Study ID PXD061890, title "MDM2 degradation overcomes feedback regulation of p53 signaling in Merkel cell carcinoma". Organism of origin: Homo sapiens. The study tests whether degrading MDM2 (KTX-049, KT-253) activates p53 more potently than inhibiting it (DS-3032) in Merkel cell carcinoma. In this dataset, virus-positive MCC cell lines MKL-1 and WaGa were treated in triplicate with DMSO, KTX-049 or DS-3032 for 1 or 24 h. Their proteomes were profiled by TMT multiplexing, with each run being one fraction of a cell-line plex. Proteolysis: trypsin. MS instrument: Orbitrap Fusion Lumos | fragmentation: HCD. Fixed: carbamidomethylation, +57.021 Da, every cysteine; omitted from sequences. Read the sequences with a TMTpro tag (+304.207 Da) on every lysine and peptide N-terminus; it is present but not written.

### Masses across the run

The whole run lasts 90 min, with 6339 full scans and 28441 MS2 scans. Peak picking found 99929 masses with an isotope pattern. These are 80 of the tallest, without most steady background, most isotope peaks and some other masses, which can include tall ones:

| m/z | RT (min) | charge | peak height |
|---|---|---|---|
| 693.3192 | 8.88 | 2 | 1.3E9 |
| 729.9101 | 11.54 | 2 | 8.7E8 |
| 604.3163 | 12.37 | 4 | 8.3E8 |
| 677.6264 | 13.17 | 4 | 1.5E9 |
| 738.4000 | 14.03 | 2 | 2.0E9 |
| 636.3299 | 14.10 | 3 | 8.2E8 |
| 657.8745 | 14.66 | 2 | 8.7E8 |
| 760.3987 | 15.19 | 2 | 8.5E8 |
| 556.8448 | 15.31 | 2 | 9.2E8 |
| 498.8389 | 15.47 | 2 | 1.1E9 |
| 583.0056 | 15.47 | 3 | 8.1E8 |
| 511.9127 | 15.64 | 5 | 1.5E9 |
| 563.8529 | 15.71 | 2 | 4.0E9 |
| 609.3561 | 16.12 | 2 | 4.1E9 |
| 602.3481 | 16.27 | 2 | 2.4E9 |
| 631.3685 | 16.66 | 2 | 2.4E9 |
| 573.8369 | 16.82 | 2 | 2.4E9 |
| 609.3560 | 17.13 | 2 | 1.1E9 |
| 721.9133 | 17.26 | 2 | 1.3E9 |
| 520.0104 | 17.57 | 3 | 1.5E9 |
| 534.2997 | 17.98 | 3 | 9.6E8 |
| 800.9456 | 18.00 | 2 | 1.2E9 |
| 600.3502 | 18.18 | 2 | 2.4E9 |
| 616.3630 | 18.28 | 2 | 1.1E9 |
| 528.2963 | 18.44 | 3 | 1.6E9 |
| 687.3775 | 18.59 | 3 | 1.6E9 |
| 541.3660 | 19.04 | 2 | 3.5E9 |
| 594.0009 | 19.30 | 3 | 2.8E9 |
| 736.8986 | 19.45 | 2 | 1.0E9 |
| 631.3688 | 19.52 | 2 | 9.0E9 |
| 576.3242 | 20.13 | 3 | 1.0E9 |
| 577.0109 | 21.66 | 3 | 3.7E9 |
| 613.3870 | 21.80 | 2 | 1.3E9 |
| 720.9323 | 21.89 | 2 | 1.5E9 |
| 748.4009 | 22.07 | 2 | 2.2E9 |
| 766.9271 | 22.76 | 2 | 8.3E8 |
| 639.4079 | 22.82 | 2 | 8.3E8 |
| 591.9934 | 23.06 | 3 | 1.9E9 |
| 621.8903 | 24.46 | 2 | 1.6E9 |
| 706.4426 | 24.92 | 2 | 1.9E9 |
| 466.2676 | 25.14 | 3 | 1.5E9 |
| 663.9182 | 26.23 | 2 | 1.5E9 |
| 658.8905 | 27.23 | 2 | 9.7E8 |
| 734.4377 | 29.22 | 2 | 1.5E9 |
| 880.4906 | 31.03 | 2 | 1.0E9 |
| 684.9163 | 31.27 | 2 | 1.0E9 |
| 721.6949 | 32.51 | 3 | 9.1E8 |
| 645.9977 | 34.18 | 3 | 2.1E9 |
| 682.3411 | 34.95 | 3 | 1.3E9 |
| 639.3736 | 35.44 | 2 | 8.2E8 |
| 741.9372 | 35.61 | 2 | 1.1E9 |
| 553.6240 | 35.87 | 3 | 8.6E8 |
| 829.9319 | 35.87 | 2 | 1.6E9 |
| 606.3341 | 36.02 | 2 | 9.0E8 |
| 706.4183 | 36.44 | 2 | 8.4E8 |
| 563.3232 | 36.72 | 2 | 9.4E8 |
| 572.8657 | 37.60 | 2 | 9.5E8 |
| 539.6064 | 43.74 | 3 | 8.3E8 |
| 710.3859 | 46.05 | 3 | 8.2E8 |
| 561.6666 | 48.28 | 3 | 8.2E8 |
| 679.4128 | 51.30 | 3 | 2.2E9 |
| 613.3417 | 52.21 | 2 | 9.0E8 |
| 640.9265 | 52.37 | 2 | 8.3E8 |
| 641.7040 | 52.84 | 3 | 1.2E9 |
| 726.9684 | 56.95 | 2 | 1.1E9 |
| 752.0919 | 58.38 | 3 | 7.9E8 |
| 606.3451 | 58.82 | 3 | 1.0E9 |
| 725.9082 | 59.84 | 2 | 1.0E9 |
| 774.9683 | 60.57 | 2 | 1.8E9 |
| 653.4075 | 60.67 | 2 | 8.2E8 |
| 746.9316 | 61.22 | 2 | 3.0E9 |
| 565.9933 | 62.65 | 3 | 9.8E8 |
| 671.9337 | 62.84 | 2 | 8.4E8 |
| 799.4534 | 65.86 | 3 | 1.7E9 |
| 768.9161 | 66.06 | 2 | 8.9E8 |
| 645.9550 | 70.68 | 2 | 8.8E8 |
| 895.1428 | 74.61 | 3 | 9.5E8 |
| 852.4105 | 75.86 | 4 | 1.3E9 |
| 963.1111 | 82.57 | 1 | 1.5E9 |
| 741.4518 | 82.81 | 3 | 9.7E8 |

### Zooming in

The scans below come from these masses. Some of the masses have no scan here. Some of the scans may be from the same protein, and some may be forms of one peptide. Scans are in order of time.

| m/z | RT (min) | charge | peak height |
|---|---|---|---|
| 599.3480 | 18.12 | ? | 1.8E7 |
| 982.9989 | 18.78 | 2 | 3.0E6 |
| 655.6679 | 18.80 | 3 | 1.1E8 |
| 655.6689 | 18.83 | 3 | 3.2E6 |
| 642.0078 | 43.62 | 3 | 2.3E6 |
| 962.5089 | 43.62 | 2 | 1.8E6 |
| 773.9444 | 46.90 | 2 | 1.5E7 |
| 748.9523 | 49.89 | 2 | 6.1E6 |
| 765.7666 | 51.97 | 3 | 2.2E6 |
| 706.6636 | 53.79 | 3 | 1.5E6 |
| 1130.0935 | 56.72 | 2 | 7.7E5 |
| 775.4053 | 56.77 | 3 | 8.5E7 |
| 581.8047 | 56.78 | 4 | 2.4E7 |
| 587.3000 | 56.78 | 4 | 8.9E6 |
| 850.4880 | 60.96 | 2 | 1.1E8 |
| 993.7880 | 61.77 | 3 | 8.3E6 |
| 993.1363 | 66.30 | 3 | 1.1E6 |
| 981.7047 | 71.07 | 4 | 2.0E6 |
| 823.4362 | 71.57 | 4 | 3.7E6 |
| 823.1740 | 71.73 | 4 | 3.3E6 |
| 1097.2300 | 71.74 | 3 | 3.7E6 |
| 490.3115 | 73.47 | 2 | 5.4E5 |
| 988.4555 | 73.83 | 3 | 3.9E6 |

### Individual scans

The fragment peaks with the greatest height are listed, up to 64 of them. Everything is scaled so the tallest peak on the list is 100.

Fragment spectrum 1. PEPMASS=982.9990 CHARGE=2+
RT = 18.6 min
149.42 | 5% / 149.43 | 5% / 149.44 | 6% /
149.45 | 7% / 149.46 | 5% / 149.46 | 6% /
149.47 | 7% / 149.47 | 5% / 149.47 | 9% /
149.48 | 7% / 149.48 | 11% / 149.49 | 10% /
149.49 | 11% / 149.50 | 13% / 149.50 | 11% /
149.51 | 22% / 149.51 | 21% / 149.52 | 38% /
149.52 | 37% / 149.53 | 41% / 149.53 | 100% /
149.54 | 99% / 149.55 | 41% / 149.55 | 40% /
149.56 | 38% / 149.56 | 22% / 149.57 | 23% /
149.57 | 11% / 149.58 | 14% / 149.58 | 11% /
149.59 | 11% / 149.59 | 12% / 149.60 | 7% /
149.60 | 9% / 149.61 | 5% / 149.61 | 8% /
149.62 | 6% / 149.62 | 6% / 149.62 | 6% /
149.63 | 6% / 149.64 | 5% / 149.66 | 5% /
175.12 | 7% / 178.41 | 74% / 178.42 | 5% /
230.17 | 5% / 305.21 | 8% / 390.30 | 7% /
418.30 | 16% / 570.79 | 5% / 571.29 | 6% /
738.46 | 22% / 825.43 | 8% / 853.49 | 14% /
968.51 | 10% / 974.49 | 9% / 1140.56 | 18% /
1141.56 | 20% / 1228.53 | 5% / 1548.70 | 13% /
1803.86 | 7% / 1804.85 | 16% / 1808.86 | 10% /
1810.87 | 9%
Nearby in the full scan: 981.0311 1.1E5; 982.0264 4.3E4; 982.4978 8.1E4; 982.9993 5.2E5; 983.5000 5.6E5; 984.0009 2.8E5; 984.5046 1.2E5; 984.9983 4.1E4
Sequence: IYEDGDDDMKR
Estimated probability: 90%
Other contenders: none
Source protein: Calcyclin-binding protein (CACYBP, Q9HB71)
Matched peaks: 175.12 = y1, 738.46 = y3, 853.49 = y4, 968.51 = y5, 1140.56 = y7, 570.79 = y7++, 418.30 = b1, 825.43 = b4, 390.30 = a1, 305.21 = whole tag, 571.29 = y7++ 13C, 1141.56 = y7 13C

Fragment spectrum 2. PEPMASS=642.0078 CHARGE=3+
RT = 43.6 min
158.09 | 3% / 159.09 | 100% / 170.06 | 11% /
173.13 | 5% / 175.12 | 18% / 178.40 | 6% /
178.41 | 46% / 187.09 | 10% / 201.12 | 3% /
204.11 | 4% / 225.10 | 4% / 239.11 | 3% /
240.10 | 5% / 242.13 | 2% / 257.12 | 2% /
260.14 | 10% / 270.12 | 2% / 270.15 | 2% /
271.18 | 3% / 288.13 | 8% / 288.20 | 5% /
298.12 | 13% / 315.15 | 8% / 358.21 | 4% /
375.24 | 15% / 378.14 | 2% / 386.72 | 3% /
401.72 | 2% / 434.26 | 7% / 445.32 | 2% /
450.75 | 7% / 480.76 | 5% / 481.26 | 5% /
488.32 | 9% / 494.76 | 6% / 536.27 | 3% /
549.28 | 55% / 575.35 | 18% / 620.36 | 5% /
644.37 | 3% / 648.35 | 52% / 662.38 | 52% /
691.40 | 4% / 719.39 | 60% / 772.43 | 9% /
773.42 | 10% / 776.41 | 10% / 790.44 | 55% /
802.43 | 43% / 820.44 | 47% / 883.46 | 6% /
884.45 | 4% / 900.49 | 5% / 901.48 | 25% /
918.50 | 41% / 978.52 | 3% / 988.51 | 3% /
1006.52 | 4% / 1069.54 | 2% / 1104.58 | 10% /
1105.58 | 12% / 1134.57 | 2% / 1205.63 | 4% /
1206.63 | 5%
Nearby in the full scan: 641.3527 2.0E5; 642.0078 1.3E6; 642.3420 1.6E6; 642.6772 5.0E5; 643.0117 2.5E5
Sequence: EDVATWQQSSLSLR
Estimated probability: 99%
Other contenders: none
Source protein: Nucleolar protein 14 (NOP14, P78316)
Matched peaks: 175.12 = y1, 288.20 = y2, 375.24 = y3, 488.32 = y4, 575.35 = y5, 662.38 = y6, 790.44 = y7, 918.50 = y8, 1104.58 = y9, 1205.63 = y10, 434.26 = b1, 549.28 = b2, 648.35 = b3, 719.39 = b4, 820.44 = b5, 1006.52 = b6, 1134.57 = b7, 158.09 = y1-NH3, 271.18 = y2-NH3, 358.21 = y3-NH3, 644.37 = y6-H2O, 772.43 = y7-H2O, 773.42 = y7-NH3, 386.72 = y7-H2O++, 900.49 = y8-H2O, 901.48 = y8-NH3, 450.75 = y8-H2O++, 802.43 = b5-H2O, 988.51 = b6-H2O, 620.36 = a3, 691.40 = a4, 978.52 = a6, 173.13 = internal-SL-CO, 201.12 = internal-SL, 257.12 = internal-QQ, 260.14 = internal-TW-CO, 270.12 = internal-TW-H2O, 288.13 = internal-TW, 315.15 = internal-WQ, 159.09 = immonium W, 1105.58 = y9 13C, 1206.63 = y10 13C

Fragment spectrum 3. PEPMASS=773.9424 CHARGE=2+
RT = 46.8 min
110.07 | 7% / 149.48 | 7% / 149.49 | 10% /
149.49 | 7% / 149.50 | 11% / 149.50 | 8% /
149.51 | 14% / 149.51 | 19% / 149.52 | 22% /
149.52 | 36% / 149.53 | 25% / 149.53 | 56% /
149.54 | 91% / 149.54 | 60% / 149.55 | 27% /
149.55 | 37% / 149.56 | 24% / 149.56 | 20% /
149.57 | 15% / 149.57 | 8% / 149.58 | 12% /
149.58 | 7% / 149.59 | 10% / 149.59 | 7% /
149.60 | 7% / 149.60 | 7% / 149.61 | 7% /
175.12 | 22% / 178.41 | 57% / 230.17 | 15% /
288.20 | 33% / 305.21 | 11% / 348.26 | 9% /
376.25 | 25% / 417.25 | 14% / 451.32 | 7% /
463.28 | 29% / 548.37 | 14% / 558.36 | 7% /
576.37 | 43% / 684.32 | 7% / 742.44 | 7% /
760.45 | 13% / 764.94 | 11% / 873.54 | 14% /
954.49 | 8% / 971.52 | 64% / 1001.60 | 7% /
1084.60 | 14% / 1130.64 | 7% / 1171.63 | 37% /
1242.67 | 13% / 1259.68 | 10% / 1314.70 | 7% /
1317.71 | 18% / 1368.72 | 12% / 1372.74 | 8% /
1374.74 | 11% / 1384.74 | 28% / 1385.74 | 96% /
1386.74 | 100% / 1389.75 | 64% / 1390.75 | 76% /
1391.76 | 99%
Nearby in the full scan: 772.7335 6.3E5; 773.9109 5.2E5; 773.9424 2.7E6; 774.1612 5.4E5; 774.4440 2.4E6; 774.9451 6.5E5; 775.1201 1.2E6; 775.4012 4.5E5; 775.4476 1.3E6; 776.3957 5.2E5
Sequence: ASLPSIQEELR
Estimated probability: 99%
Other contenders: none
Source protein: GON-4-like protein (GON4L, Q3T8J9) (or a close relative)
Matched peaks: 175.12 = y1, 288.20 = y2, 417.25 = y3, 971.52 = y8, 1084.60 = y9, 1171.63 = y10, 376.25 = b1, 463.28 = b2, 576.37 = b3, 760.45 = b5, 873.54 = b6, 1001.60 = b7, 1130.64 = b8, 1259.68 = b9, 954.49 = y8-NH3, 558.36 = b3-H2O, 742.44 = b5-H2O, 348.26 = a1, 548.37 = a3, 764.94 = prec-H2O++, 684.32 = internal-PSIQEE, 305.21 = whole tag

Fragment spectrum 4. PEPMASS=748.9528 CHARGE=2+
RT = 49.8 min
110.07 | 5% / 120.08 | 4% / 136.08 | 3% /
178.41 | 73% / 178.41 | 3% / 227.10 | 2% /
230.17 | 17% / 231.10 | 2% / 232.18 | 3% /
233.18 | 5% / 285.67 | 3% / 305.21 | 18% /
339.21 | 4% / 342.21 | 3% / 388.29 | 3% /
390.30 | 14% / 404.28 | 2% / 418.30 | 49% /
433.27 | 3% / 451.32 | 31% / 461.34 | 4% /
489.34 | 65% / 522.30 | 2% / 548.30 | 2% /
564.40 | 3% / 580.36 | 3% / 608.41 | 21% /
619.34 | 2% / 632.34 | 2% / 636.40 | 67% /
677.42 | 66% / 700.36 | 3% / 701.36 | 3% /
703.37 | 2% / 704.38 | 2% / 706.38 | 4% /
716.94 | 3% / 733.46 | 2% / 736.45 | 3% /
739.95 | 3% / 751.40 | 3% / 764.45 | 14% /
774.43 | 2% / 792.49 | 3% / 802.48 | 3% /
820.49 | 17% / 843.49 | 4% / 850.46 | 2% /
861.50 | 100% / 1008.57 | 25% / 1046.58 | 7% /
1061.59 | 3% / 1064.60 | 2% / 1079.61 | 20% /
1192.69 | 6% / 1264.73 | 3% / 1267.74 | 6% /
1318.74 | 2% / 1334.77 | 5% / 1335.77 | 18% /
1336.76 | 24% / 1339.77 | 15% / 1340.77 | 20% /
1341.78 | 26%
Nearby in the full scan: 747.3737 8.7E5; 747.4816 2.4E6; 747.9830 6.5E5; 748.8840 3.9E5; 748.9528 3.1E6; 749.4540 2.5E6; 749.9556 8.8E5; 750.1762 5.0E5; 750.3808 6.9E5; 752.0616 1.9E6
Sequence: LAFPSPEK
Estimated probability: 99%
Other contenders: none
Source protein: Ran GTPase-activating protein 1 (RANGAP1, P46060)
Matched peaks: 451.32 = y1, 580.36 = y2, 677.42 = y3, 764.45 = y4, 861.50 = y5, 1008.57 = y6, 1079.61 = y7, 418.30 = b1, 489.34 = b2, 636.40 = b3, 733.46 = b4, 820.49 = b5, 1046.58 = b7, 843.49 = y5-H2O, 1061.59 = y7-H2O, 802.48 = b5-H2O, 390.30 = a1, 461.34 = a2, 608.41 = a3, 792.49 = a5, 739.95 = prec-H2O++, 227.10 = internal-PE, 120.08 = immonium F, 305.21 = whole tag

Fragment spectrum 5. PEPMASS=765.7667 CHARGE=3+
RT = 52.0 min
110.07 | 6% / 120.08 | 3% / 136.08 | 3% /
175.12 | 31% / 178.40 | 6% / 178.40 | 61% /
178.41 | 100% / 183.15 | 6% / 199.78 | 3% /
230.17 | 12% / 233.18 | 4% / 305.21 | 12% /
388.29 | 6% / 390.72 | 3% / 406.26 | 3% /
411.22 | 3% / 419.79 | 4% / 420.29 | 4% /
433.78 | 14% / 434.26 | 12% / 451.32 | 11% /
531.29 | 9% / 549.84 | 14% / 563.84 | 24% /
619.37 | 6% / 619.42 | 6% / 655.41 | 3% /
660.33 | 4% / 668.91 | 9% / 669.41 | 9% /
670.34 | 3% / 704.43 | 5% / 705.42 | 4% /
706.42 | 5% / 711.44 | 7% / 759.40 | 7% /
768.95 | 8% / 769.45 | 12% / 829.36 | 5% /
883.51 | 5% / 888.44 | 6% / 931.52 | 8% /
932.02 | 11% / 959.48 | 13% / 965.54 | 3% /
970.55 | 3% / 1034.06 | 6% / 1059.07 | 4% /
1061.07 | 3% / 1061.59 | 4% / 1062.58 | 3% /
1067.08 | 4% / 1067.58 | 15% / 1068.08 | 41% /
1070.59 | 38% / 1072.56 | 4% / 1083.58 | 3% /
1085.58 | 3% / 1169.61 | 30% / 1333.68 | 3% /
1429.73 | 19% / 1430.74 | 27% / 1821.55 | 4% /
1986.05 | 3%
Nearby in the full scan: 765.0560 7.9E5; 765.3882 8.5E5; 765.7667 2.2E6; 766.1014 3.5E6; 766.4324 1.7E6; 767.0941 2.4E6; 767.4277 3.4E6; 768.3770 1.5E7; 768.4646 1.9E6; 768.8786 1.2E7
Sequence: EKPYPIAEVEQLDR
Estimated probability: 99%
Other contenders: none
Source protein: Lon protease homolog 2, peroxisomal (LONP2, Q86WA8)
Matched peaks: 175.12 = y1, 531.29 = y4, 660.33 = y5, 759.40 = y6, 888.44 = y7, 959.48 = y8, 1072.56 = y9, 1169.61 = y10, 1429.73 = y12, 931.52 = y13++, 434.26 = b1, 433.78 = b2++, 563.84 = b4++, 668.91 = b6++, 704.43 = b7++, 768.95 = b8++, 406.26 = a1, 411.22 = internal-PIAE, 136.08 = immonium Y, 305.21 = whole tag, 669.41 = b6++ 13C, 769.45 = b8++ 13C, 932.02 = y13++ 13C, 1430.74 = y12 13C

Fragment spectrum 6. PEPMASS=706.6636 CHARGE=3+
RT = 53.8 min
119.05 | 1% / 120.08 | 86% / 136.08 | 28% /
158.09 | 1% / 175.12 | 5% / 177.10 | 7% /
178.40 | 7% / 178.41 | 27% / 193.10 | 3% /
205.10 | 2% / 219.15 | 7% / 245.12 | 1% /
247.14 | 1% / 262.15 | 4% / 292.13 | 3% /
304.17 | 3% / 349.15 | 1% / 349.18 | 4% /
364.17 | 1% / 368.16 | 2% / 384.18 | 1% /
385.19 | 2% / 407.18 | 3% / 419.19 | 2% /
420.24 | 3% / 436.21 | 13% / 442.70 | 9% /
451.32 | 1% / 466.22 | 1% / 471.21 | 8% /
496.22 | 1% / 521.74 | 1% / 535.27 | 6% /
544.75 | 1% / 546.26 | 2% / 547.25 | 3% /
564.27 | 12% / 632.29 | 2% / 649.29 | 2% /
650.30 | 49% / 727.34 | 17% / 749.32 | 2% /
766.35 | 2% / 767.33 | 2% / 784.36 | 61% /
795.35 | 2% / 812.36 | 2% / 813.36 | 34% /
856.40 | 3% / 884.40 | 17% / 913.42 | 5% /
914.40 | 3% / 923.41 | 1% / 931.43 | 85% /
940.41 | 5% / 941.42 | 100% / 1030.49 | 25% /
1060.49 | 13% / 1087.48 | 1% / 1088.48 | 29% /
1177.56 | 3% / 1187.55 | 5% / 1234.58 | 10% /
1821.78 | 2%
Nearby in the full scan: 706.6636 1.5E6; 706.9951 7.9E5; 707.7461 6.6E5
Sequence: DDDYAGFVFGYQSSSR
Estimated probability: 99%
Other contenders: none
Source protein: Thrombospondin-1 (THBS1, P07996) (or a close relative)
Matched peaks: 175.12 = y1, 262.15 = y2, 349.18 = y3, 436.21 = y4, 564.27 = y5, 727.34 = y6, 364.17 = y6++, 784.36 = y7, 931.43 = y8, 466.22 = y8++, 1030.49 = y9, 1177.56 = y10, 1234.58 = y11, 420.24 = b1, 535.27 = b2, 650.30 = b3, 813.36 = b4, 884.40 = b5, 941.42 = b6, 1088.48 = b7, 1187.55 = b8, 158.09 = y1-NH3, 245.12 = y2-NH3, 419.19 = y4-NH3, 546.26 = y5-H2O, 547.25 = y5-NH3, 766.35 = y7-H2O, 767.33 = y7-NH3, 913.42 = y8-H2O, 914.40 = y8-NH3, 632.29 = b3-H2O, 795.35 = b4-H2O, 923.41 = b6-H2O, 856.40 = a5, 1060.49 = a7, 177.10 = internal-GF-CO, 205.10 = internal-GF, 219.15 = internal-FV-CO, 247.14 = internal-FV, 292.13 = internal-YQ, 304.17 = internal-GFV, 349.15 = internal-GYQ, 368.16 = internal-FGY, 496.22 = internal-FGYQ, 120.08 = immonium F, 136.08 = immonium Y

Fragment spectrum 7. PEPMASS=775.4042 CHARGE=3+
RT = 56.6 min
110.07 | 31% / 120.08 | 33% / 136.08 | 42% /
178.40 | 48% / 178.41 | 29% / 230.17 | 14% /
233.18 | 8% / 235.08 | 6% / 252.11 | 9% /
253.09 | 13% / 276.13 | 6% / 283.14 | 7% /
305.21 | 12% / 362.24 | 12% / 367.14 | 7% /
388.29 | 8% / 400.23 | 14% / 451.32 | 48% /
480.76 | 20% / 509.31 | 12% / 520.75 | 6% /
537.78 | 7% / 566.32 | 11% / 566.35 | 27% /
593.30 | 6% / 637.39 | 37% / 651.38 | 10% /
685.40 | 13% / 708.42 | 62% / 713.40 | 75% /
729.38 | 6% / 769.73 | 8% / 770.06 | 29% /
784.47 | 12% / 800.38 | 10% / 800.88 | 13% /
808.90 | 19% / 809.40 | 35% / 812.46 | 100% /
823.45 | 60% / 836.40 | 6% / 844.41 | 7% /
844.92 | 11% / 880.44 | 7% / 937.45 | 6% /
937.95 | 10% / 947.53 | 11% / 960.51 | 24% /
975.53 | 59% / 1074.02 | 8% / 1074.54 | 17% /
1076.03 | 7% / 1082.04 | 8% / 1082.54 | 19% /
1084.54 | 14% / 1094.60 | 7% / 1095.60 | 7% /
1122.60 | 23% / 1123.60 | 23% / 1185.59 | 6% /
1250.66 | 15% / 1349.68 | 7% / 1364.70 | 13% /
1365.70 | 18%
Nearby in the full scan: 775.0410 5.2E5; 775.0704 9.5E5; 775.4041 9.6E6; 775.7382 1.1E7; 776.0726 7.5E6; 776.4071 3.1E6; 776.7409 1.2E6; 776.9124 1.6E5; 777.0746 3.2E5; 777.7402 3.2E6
Sequence: GFGFVYFQNHDAADK
Estimated probability: 99%
Other contenders: none
Source protein: Heterogeneous nuclear ribonucleoprotein A0 (HNRNPA0, Q13151)
Matched peaks: 451.32 = y1, 566.35 = y2, 637.39 = y3, 708.42 = y4, 823.45 = y5, 960.51 = y6, 480.76 = y6++, 1074.54 = y7, 537.78 = y7++, 1349.68 = y9, 362.24 = b1, 509.31 = b2, 566.32 = b3, 713.40 = b4, 812.46 = b5, 975.53 = b6, 1122.60 = b7, 1250.66 = b8, 1364.70 = b9, 808.90 = b11++, 844.41 = b12++, 937.45 = b14++, 1185.59 = y8-NH3, 593.30 = y8-NH3++, 800.38 = b11-NH3++, 685.40 = a4, 784.47 = a5, 947.53 = a6, 1094.60 = a7, 769.73 = prec-NH3+++, 252.11 = internal-NH, 253.09 = internal-HD, 276.13 = internal-FQ, 367.14 = internal-NHD, 110.07 = immonium H, 120.08 = immonium F, 136.08 = immonium Y, 305.21 = whole tag, 800.88 = b11-NH3++ 13C, 809.40 = b11++ 13C, 844.92 = b12++ 13C, 937.95 = b14++ 13C, 1095.60 = a7 13C, 1123.60 = b7 13C, 1365.70 = b9 13C

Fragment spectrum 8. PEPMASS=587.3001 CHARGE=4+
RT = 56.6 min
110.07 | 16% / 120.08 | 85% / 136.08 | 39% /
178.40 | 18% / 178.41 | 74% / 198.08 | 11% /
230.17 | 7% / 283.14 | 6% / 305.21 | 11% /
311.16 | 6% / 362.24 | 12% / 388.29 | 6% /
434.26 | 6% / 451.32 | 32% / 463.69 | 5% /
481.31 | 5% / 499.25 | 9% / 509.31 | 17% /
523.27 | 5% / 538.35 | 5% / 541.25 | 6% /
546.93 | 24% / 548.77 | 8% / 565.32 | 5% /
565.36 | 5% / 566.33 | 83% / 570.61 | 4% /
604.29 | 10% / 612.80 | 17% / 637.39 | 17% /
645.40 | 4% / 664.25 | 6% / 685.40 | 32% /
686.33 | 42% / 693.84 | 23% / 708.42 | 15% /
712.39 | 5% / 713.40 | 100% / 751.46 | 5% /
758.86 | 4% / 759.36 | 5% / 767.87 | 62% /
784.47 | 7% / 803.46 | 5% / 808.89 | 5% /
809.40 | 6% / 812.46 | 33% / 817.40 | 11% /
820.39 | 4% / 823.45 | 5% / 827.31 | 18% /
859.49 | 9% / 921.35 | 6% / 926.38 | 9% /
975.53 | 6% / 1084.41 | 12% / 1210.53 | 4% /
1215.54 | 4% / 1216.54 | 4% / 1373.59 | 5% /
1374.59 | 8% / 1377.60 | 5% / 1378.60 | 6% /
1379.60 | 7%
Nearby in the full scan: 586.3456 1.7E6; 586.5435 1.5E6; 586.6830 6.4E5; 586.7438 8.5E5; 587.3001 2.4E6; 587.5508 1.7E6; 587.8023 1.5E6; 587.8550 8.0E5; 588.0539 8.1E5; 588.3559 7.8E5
Relative to scan 7, this peptide measures about 21.98 Da heavier. Shared peaks include scan 7's b2, b3, b4, b5, b6, y1, y3 and y4. Moved by the same mass, divided by the ion's charge: that scan's y7++ to 548.77.
Sequence: GFGFVYFQNHDAADK with a sodium ion in place of a proton (+21.982 Da) (unlocalised)
Estimated probability: 90%
Other contenders: none
Source protein: Heterogeneous nuclear ribonucleoprotein A0 (HNRNPA0, Q13151)
Matched peaks: 451.32 = y1, 637.39 = y3, 708.42 = y4, 548.77 = y7++, 612.80 = y8++, 686.33 = y9++, 767.87 = y10++, 817.40 = y11++, 362.24 = b1, 509.31 = b2, 566.33 = b3, 713.40 = b4, 812.46 = b5, 975.53 = b6, 604.29 = y8-NH3++, 758.86 = y10-H2O++, 759.36 = y10-NH3++, 808.89 = y11-NH3++, 481.31 = a2, 685.40 = a4, 784.47 = a5, 110.07 = immonium H, 120.08 = immonium F, 136.08 = immonium Y, 305.21 = whole tag, 809.40 = y11-NH3++ 13C

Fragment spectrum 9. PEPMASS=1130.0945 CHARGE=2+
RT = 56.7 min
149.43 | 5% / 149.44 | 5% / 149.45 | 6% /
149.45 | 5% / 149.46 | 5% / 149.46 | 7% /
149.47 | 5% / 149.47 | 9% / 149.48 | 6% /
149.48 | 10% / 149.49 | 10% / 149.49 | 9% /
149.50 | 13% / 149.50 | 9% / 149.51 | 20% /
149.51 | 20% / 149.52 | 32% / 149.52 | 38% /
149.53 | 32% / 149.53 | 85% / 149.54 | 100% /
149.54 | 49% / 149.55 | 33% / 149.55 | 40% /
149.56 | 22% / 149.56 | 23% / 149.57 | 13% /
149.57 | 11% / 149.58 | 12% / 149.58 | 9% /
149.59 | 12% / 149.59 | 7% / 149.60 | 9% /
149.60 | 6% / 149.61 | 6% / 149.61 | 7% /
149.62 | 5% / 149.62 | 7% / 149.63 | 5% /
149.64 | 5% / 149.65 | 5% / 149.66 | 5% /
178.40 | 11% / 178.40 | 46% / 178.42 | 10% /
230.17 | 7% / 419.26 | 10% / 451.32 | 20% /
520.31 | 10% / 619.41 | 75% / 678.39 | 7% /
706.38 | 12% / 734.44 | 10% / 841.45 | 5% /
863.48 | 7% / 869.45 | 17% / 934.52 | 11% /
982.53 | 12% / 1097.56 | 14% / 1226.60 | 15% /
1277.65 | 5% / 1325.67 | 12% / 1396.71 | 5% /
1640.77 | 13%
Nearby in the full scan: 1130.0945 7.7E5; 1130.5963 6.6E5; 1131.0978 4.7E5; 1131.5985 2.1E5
Sequence: NTWYIDEVAEDPAK
Estimated probability: 99%
Other contenders: none
Source protein: Ubiquitin carboxyl-terminal hydrolase CYLD (CYLD, Q9NQC7)
Matched peaks: 451.32 = y1, 619.41 = y3, 734.44 = y4, 863.48 = y5, 934.52 = y6, 1277.65 = y9, 419.26 = b1, 520.31 = b2, 706.38 = b3, 869.45 = b4, 982.53 = b5, 1097.56 = b6, 1226.60 = b7, 1325.67 = b8, 1396.71 = b9, 1640.77 = b11, 678.39 = a3, 841.45 = a4

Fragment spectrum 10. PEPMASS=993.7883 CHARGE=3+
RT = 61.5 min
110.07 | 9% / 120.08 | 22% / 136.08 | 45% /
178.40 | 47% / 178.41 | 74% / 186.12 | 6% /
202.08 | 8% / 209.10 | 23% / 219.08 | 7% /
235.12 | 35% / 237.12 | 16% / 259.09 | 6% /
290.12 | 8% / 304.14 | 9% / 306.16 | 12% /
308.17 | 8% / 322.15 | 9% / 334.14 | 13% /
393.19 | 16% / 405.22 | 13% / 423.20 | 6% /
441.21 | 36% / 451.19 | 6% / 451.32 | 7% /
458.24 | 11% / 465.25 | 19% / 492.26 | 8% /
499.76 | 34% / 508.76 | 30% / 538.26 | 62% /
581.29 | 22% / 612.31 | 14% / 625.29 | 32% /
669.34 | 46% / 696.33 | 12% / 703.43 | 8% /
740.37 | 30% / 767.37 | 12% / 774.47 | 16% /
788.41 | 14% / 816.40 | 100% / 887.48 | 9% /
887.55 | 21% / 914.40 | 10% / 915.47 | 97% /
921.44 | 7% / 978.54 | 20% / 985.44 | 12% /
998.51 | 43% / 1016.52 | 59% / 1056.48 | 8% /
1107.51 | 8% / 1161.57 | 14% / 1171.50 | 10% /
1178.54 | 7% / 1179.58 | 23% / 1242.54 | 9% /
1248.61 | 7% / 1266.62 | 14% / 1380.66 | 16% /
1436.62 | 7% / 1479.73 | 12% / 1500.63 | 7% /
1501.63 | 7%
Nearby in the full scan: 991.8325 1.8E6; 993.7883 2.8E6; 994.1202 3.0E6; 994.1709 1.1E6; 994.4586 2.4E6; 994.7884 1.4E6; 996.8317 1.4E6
Sequence: CFGFVTYSNVEEADAAM(+15.99)AASPHAVD
Estimated probability: 99%
Other contenders: none
Source protein: Heterogeneous nuclear ribonucleoprotein A0 (HNRNPA0, Q13151)
Matched peaks: 441.21 = y4, 538.26 = y5, 625.29 = y6, 696.33 = y7, 767.37 = y8, 914.40 = y9, 985.44 = y10, 1056.48 = y11, 1171.50 = y12, 1242.54 = y13, 1500.63 = y15, 465.25 = b1, 612.31 = b2, 669.34 = b3, 816.40 = b4, 915.47 = b5, 1016.52 = b6, 1179.58 = b7, 1266.62 = b8, 1380.66 = b9, 1479.73 = b10, 423.20 = y4-H2O, 921.44 = y10-CH4SO, 1107.51 = y12-CH4SO, 1178.54 = y13-CH4SO, 1436.62 = y15-CH4SO, 998.51 = b6-H2O, 1161.57 = b7-H2O, 1248.61 = b8-H2O, 788.41 = a4, 887.48 = a5, 202.08 = internal-SN, 209.10 = internal-HA, 219.08 = internal-AM(+15.99), 235.12 = internal-PH, 259.09 = internal-EE, 290.12 = internal-AAM(+15.99), 304.14 = internal-SPH-H2O, 306.16 = internal-PHA, 308.17 = internal-HAV, 322.15 = internal-SPH, 393.19 = internal-ASPH, 405.22 = internal-PHAV, 110.07 = immonium H, 120.08 = immonium F, 136.08 = immonium Y, 1501.63 = y15 13C

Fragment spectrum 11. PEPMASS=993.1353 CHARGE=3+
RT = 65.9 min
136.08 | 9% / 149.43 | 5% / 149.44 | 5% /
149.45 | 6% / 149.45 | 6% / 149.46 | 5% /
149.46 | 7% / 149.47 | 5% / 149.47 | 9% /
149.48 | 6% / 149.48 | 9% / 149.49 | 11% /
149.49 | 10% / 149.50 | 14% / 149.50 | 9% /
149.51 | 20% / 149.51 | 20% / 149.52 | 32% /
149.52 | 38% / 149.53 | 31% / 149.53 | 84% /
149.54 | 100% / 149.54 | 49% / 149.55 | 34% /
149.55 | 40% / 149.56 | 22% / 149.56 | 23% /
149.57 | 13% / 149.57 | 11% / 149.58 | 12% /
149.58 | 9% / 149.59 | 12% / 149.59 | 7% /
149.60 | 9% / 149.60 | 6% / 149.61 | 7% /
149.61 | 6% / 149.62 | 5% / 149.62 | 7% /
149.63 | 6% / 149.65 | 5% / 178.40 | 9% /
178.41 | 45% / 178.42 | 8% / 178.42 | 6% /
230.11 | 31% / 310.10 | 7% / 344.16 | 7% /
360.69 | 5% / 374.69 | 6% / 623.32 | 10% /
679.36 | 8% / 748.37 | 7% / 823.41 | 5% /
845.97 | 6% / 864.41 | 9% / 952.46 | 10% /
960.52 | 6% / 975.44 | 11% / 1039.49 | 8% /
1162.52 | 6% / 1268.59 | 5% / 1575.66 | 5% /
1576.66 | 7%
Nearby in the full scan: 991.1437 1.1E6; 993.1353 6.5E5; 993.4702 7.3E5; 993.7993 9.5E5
Sequence: unassigned

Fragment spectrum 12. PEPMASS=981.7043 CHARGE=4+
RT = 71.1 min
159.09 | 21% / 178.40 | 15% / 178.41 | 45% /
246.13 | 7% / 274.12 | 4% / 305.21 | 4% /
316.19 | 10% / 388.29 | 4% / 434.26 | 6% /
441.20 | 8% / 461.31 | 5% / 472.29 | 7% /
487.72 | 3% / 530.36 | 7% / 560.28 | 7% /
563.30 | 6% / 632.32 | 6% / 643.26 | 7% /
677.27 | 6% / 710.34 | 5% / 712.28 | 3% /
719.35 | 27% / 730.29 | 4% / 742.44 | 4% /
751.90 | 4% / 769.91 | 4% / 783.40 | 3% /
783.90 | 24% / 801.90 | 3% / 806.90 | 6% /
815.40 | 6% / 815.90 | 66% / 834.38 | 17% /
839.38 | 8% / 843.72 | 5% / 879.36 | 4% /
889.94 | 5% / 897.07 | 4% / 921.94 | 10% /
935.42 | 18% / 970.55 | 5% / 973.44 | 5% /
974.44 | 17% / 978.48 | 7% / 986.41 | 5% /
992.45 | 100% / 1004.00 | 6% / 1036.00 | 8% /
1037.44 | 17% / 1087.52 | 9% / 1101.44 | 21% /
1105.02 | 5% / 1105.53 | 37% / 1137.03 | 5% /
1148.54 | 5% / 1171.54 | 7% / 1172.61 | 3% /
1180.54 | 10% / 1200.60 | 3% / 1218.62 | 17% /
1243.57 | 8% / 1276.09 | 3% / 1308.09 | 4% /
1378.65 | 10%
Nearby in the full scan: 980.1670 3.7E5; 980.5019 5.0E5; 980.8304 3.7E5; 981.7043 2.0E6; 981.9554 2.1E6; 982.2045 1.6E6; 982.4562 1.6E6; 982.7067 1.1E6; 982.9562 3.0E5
Sequence: EEM(+15.99)EM(+15.99)DPKPDLDSDSWCLLGTDSCRPSL
Estimated probability: 99%
Other contenders: none
Source protein: Serine/threonine-protein kinase Nek9 (NEK9, Q8TD19)
Matched peaks: 316.19 = y3, 472.29 = y4, 632.32 = y5, 719.35 = y6, 834.38 = y7, 935.42 = y8, 992.45 = y9, 1105.53 = y10, 1218.62 = y11, 1378.65 = y12, 434.26 = b1, 563.30 = b2, 710.34 = b3, 839.38 = b4, 986.41 = b5, 1101.44 = b6, 815.90 = b8++, 921.94 = b10++, 978.48 = b11++, 1036.00 = b12++, 1137.03 = b14++, 1180.54 = b15++, 974.44 = y9-H2O, 487.72 = y9-H2O++, 1087.52 = y10-H2O, 1200.60 = y11-H2O, 1037.44 = b6-CH4SO, 806.90 = b8-H2O++, 1171.54 = b15-H2O++, 274.12 = internal-SW, 441.20 = internal-PDLD, 530.36 = internal-PK, 643.26 = internal-PDLDSD, 742.44 = internal-DPKP, 970.55 = internal-PKPDLD, 159.09 = immonium W, 305.21 = whole tag

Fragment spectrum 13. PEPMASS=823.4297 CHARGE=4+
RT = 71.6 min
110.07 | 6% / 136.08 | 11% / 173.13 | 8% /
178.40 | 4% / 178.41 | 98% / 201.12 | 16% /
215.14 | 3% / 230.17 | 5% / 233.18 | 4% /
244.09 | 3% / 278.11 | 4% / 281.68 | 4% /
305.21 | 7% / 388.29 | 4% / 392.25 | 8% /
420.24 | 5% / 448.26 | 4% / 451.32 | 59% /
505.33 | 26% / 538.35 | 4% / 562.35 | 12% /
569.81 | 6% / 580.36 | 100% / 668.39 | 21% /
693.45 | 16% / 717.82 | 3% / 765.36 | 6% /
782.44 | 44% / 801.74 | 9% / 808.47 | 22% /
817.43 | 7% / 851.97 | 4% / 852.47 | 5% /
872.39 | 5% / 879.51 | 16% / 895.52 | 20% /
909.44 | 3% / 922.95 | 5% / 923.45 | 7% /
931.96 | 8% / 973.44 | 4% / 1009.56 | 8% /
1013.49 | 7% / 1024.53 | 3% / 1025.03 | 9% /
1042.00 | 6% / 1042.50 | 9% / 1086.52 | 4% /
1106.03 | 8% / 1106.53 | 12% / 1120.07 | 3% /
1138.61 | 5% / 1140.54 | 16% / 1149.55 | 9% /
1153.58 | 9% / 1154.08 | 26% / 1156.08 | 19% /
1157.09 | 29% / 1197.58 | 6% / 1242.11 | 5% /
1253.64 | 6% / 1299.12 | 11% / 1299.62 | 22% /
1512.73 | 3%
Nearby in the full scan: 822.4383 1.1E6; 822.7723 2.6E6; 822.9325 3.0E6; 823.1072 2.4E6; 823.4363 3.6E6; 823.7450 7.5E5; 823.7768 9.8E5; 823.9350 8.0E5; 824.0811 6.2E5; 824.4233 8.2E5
Sequence: SIYNLNEDEELTHYGQSLADIEK at M+1
Estimated probability: 90%
Other contenders: none
Source protein: Nucleolar protein 14 (NOP14, P78316)
Matched peaks: 451.32 = y1, 580.36 = y2, 693.45 = y3, 808.47 = y4, 879.51 = y5, 392.25 = b1, 505.33 = b2, 668.39 = b3, 782.44 = b4, 895.52 = b5, 1009.56 = b6, 1138.61 = b7, 1253.64 = b8, 931.96 = b13++, 1013.49 = b14++, 1042.00 = b15++, 1106.03 = b16++, 1149.55 = b17++, 1299.12 = b20++, 562.35 = y2-H2O, 281.68 = y2-H2O++, 922.95 = b13-H2O++, 923.45 = b13-NH3++, 1140.54 = b17-H2O++, 1197.58 = b18-NH3++, 173.13 = internal-SL-CO, 201.12 = internal-SL, 215.14 = internal-LT, 244.09 = internal-NE, 278.11 = internal-YN, 110.07 = immonium H, 136.08 = immonium Y, 305.21 = whole tag, 1042.50 = b15++ 13C, 1106.53 = b16++ 13C, 1299.62 = b20++ 13C

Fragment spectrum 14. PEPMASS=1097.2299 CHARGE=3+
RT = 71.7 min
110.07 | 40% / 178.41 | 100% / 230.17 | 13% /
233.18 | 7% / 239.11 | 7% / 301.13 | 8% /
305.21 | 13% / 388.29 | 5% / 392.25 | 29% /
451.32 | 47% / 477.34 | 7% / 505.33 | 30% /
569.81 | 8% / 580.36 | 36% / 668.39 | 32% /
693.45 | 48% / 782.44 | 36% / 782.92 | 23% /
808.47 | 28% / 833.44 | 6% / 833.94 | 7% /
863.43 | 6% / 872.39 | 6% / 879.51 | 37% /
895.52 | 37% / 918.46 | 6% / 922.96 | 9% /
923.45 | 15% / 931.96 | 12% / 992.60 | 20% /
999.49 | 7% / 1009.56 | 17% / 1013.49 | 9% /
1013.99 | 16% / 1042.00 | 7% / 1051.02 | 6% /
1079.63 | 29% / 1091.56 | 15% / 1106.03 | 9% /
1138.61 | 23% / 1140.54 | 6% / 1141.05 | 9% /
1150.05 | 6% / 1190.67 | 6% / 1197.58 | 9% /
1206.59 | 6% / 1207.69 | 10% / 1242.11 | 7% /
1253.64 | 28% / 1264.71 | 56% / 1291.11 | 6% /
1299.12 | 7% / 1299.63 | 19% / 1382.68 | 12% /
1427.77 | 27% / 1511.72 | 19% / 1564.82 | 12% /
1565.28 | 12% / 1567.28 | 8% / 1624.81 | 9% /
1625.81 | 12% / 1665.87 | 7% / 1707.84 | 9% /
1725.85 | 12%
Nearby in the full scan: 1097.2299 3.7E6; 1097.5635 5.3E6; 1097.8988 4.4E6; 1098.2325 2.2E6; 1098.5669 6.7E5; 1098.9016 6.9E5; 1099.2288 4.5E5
Sequence: SIYNLNEDEELTHYGQSLADIEK
Estimated probability: 99%
Other contenders: none
Source protein: Nucleolar protein 14 (NOP14, P78316)
Matched peaks: 451.32 = y1, 580.36 = y2, 693.45 = y3, 808.47 = y4, 879.51 = y5, 992.60 = y6, 1079.63 = y7, 1207.69 = y8, 1264.71 = y9, 1427.77 = y10, 1564.82 = y11, 782.92 = y11++, 1665.87 = y12, 833.44 = y12++, 392.25 = b1, 505.33 = b2, 668.39 = b3, 782.44 = b4, 895.52 = b5, 1009.56 = b6, 1138.61 = b7, 1253.64 = b8, 1382.68 = b9, 1511.72 = b10, 1624.81 = b11, 1725.85 = b12, 931.96 = b13++, 1013.49 = b14++, 1042.00 = b15++, 1106.03 = b16++, 1299.12 = b20++, 1190.67 = y8-NH3, 1707.84 = b12-H2O, 922.96 = b13-H2O++, 923.45 = b13-NH3++, 1140.54 = b17-H2O++, 1197.58 = b18-NH3++, 477.34 = a2, 1091.56 = prec-NH3+++, 239.11 = internal-TH, 301.13 = internal-HY, 110.07 = immonium H, 305.21 = whole tag, 833.94 = y12++ 13C, 1013.99 = b14++ 13C, 1141.05 = b17-H2O++ 13C, 1299.63 = b20++ 13C, 1625.81 = b11 13C

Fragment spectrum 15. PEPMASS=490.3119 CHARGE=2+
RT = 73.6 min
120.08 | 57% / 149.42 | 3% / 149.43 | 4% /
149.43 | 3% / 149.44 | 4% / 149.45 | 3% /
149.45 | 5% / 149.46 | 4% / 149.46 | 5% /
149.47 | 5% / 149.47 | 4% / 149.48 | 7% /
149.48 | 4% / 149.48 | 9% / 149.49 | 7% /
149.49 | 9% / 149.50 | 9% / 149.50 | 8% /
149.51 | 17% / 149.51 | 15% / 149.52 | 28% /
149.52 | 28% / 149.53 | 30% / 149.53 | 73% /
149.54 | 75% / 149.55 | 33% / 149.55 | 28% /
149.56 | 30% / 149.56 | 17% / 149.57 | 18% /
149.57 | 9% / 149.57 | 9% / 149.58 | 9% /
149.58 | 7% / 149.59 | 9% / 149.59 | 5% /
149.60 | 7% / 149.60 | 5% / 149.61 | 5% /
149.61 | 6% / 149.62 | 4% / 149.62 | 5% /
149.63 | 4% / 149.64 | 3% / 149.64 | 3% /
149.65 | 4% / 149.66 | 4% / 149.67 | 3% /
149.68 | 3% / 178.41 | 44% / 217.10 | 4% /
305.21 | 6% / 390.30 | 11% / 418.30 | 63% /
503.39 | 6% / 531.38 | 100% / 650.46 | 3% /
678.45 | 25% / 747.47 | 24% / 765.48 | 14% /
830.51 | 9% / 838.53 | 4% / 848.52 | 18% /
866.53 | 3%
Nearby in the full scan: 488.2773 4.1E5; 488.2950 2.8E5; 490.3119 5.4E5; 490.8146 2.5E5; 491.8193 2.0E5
Sequence: unknown

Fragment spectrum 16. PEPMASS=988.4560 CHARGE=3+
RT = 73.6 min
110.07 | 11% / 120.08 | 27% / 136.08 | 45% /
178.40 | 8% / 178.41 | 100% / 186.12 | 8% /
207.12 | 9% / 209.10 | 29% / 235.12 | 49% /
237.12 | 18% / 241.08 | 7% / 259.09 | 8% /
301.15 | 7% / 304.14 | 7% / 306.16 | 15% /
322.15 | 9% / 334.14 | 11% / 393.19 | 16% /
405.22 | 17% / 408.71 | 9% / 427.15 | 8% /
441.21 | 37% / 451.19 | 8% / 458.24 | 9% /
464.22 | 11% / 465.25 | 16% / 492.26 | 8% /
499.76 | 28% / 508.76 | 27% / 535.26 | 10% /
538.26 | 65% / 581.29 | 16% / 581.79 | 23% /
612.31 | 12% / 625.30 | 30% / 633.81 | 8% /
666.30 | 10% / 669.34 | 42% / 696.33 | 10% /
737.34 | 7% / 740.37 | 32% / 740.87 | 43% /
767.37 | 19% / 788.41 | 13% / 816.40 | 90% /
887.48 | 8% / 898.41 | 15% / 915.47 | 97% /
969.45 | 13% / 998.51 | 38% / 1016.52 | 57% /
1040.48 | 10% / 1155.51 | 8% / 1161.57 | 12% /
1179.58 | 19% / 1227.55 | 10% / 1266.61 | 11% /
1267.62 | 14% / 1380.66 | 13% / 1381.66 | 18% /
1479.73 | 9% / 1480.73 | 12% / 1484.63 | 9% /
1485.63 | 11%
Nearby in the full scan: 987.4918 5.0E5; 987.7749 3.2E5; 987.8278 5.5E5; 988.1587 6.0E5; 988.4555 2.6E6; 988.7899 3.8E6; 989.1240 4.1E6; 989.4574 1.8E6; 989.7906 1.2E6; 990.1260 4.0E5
Relative to scan 10, the neutral mass is about 16.00 Da lighter. Recurring here: scan 10's b8, b9, b10, y4, y5, y6, y7 and y8. Shifted by that mass: that scan's y9 to 898.41, y10 to 969.45, y11 to 1040.48, y12 to 1155.51, y15 to 1484.63.
Sequence: CFGFVTYSNVEEADAAMAASPHAVD
Estimated probability: 99%
Other contenders: none
Source protein: Heterogeneous nuclear ribonucleoprotein A0 (HNRNPA0, Q13151)
Matched peaks: 441.21 = y4, 538.26 = y5, 625.30 = y6, 696.33 = y7, 767.37 = y8, 898.41 = y9, 969.45 = y10, 1040.48 = y11, 1155.51 = y12, 1484.63 = y15, 465.25 = b1, 612.31 = b2, 669.34 = b3, 816.40 = b4, 915.47 = b5, 1016.52 = b6, 1179.58 = b7, 1266.61 = b8, 1380.66 = b9, 1479.73 = b10, 998.51 = b6-H2O, 1161.57 = b7-H2O, 788.41 = a4, 887.48 = a5, 207.12 = internal-PH-CO, 209.10 = internal-HA, 235.12 = internal-PH, 241.08 = internal-EE-H2O, 259.09 = internal-EE, 301.15 = internal-SNV, 304.14 = internal-SPH-H2O, 306.16 = internal-PHA, 322.15 = internal-SPH, 393.19 = internal-ASPH, 405.22 = internal-PHAV, 110.07 = immonium H, 120.08 = immonium F, 136.08 = immonium Y, 1267.62 = b8 13C, 1381.66 = b9 13C, 1480.73 = b10 13C, 1485.63 = y15 13C

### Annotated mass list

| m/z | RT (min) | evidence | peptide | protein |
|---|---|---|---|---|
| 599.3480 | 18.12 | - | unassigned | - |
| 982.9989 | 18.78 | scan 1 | IYEDGDDDMKR | CACYBP |
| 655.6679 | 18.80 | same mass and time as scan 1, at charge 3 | IYEDGDDDMKR | CACYBP |
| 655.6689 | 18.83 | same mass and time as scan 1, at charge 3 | IYEDGDDDMKR | CACYBP |
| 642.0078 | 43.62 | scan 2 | EDVATWQQSSLSLR | NOP14 |
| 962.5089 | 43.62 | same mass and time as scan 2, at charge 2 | EDVATWQQSSLSLR | NOP14 |
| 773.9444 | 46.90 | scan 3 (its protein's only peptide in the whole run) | ASLPSIQEELR | GON4L (or a close relative) (rests on one peptide) |
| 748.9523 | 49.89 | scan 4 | LAFPSPEK | RANGAP1 |
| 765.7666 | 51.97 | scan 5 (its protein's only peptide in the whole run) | EKPYPIAEVEQLDR | LONP2 (rests on one peptide) |
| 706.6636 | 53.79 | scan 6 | DDDYAGFVFGYQSSSR | THBS1 (or a close relative) |
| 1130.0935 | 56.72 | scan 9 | NTWYIDEVAEDPAK | CYLD |
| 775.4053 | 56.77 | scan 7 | GFGFVYFQNHDAADK | HNRNPA0 |
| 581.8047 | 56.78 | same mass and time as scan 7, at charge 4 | GFGFVYFQNHDAADK | HNRNPA0 |
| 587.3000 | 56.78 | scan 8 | GFGFVYFQNHDAADK + a sodium ion in place of a proton (+21.982 Da) (site open) | HNRNPA0 |
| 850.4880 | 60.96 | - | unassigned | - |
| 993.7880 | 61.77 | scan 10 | CFGFVTYSNVEEADAAM(+15.99)AASPHAVD | HNRNPA0 |
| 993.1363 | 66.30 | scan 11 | unassigned | - |
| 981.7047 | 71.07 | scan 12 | EEM(+15.99)EM(+15.99)DPKPDLDSDSWCLLGTDSCRPSL | NEK9 |
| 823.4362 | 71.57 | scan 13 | SIYNLNEDEELTHYGQSLADIEK at M+1 | NOP14 |
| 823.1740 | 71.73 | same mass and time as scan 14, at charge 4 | SIYNLNEDEELTHYGQSLADIEK | NOP14 |
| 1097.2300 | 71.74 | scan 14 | SIYNLNEDEELTHYGQSLADIEK | NOP14 |
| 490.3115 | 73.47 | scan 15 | unassigned | - |
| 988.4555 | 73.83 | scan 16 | CFGFVTYSNVEEADAAMAASPHAVD | HNRNPA0 |

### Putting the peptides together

- Scans 2, 13 and 14: 2 peptides of Nucleolar protein 14 (NOP14, P78316). These scans cover residues 117-139 and 654-667 of its 857 residues.
- Scans 7, 8, 10 and 16: 2 peptides of Heterogeneous nuclear ribonucleoprotein A0 (HNRNPA0, Q13151). These scans cover residues 49-73 and 140-154 of its 305 residues.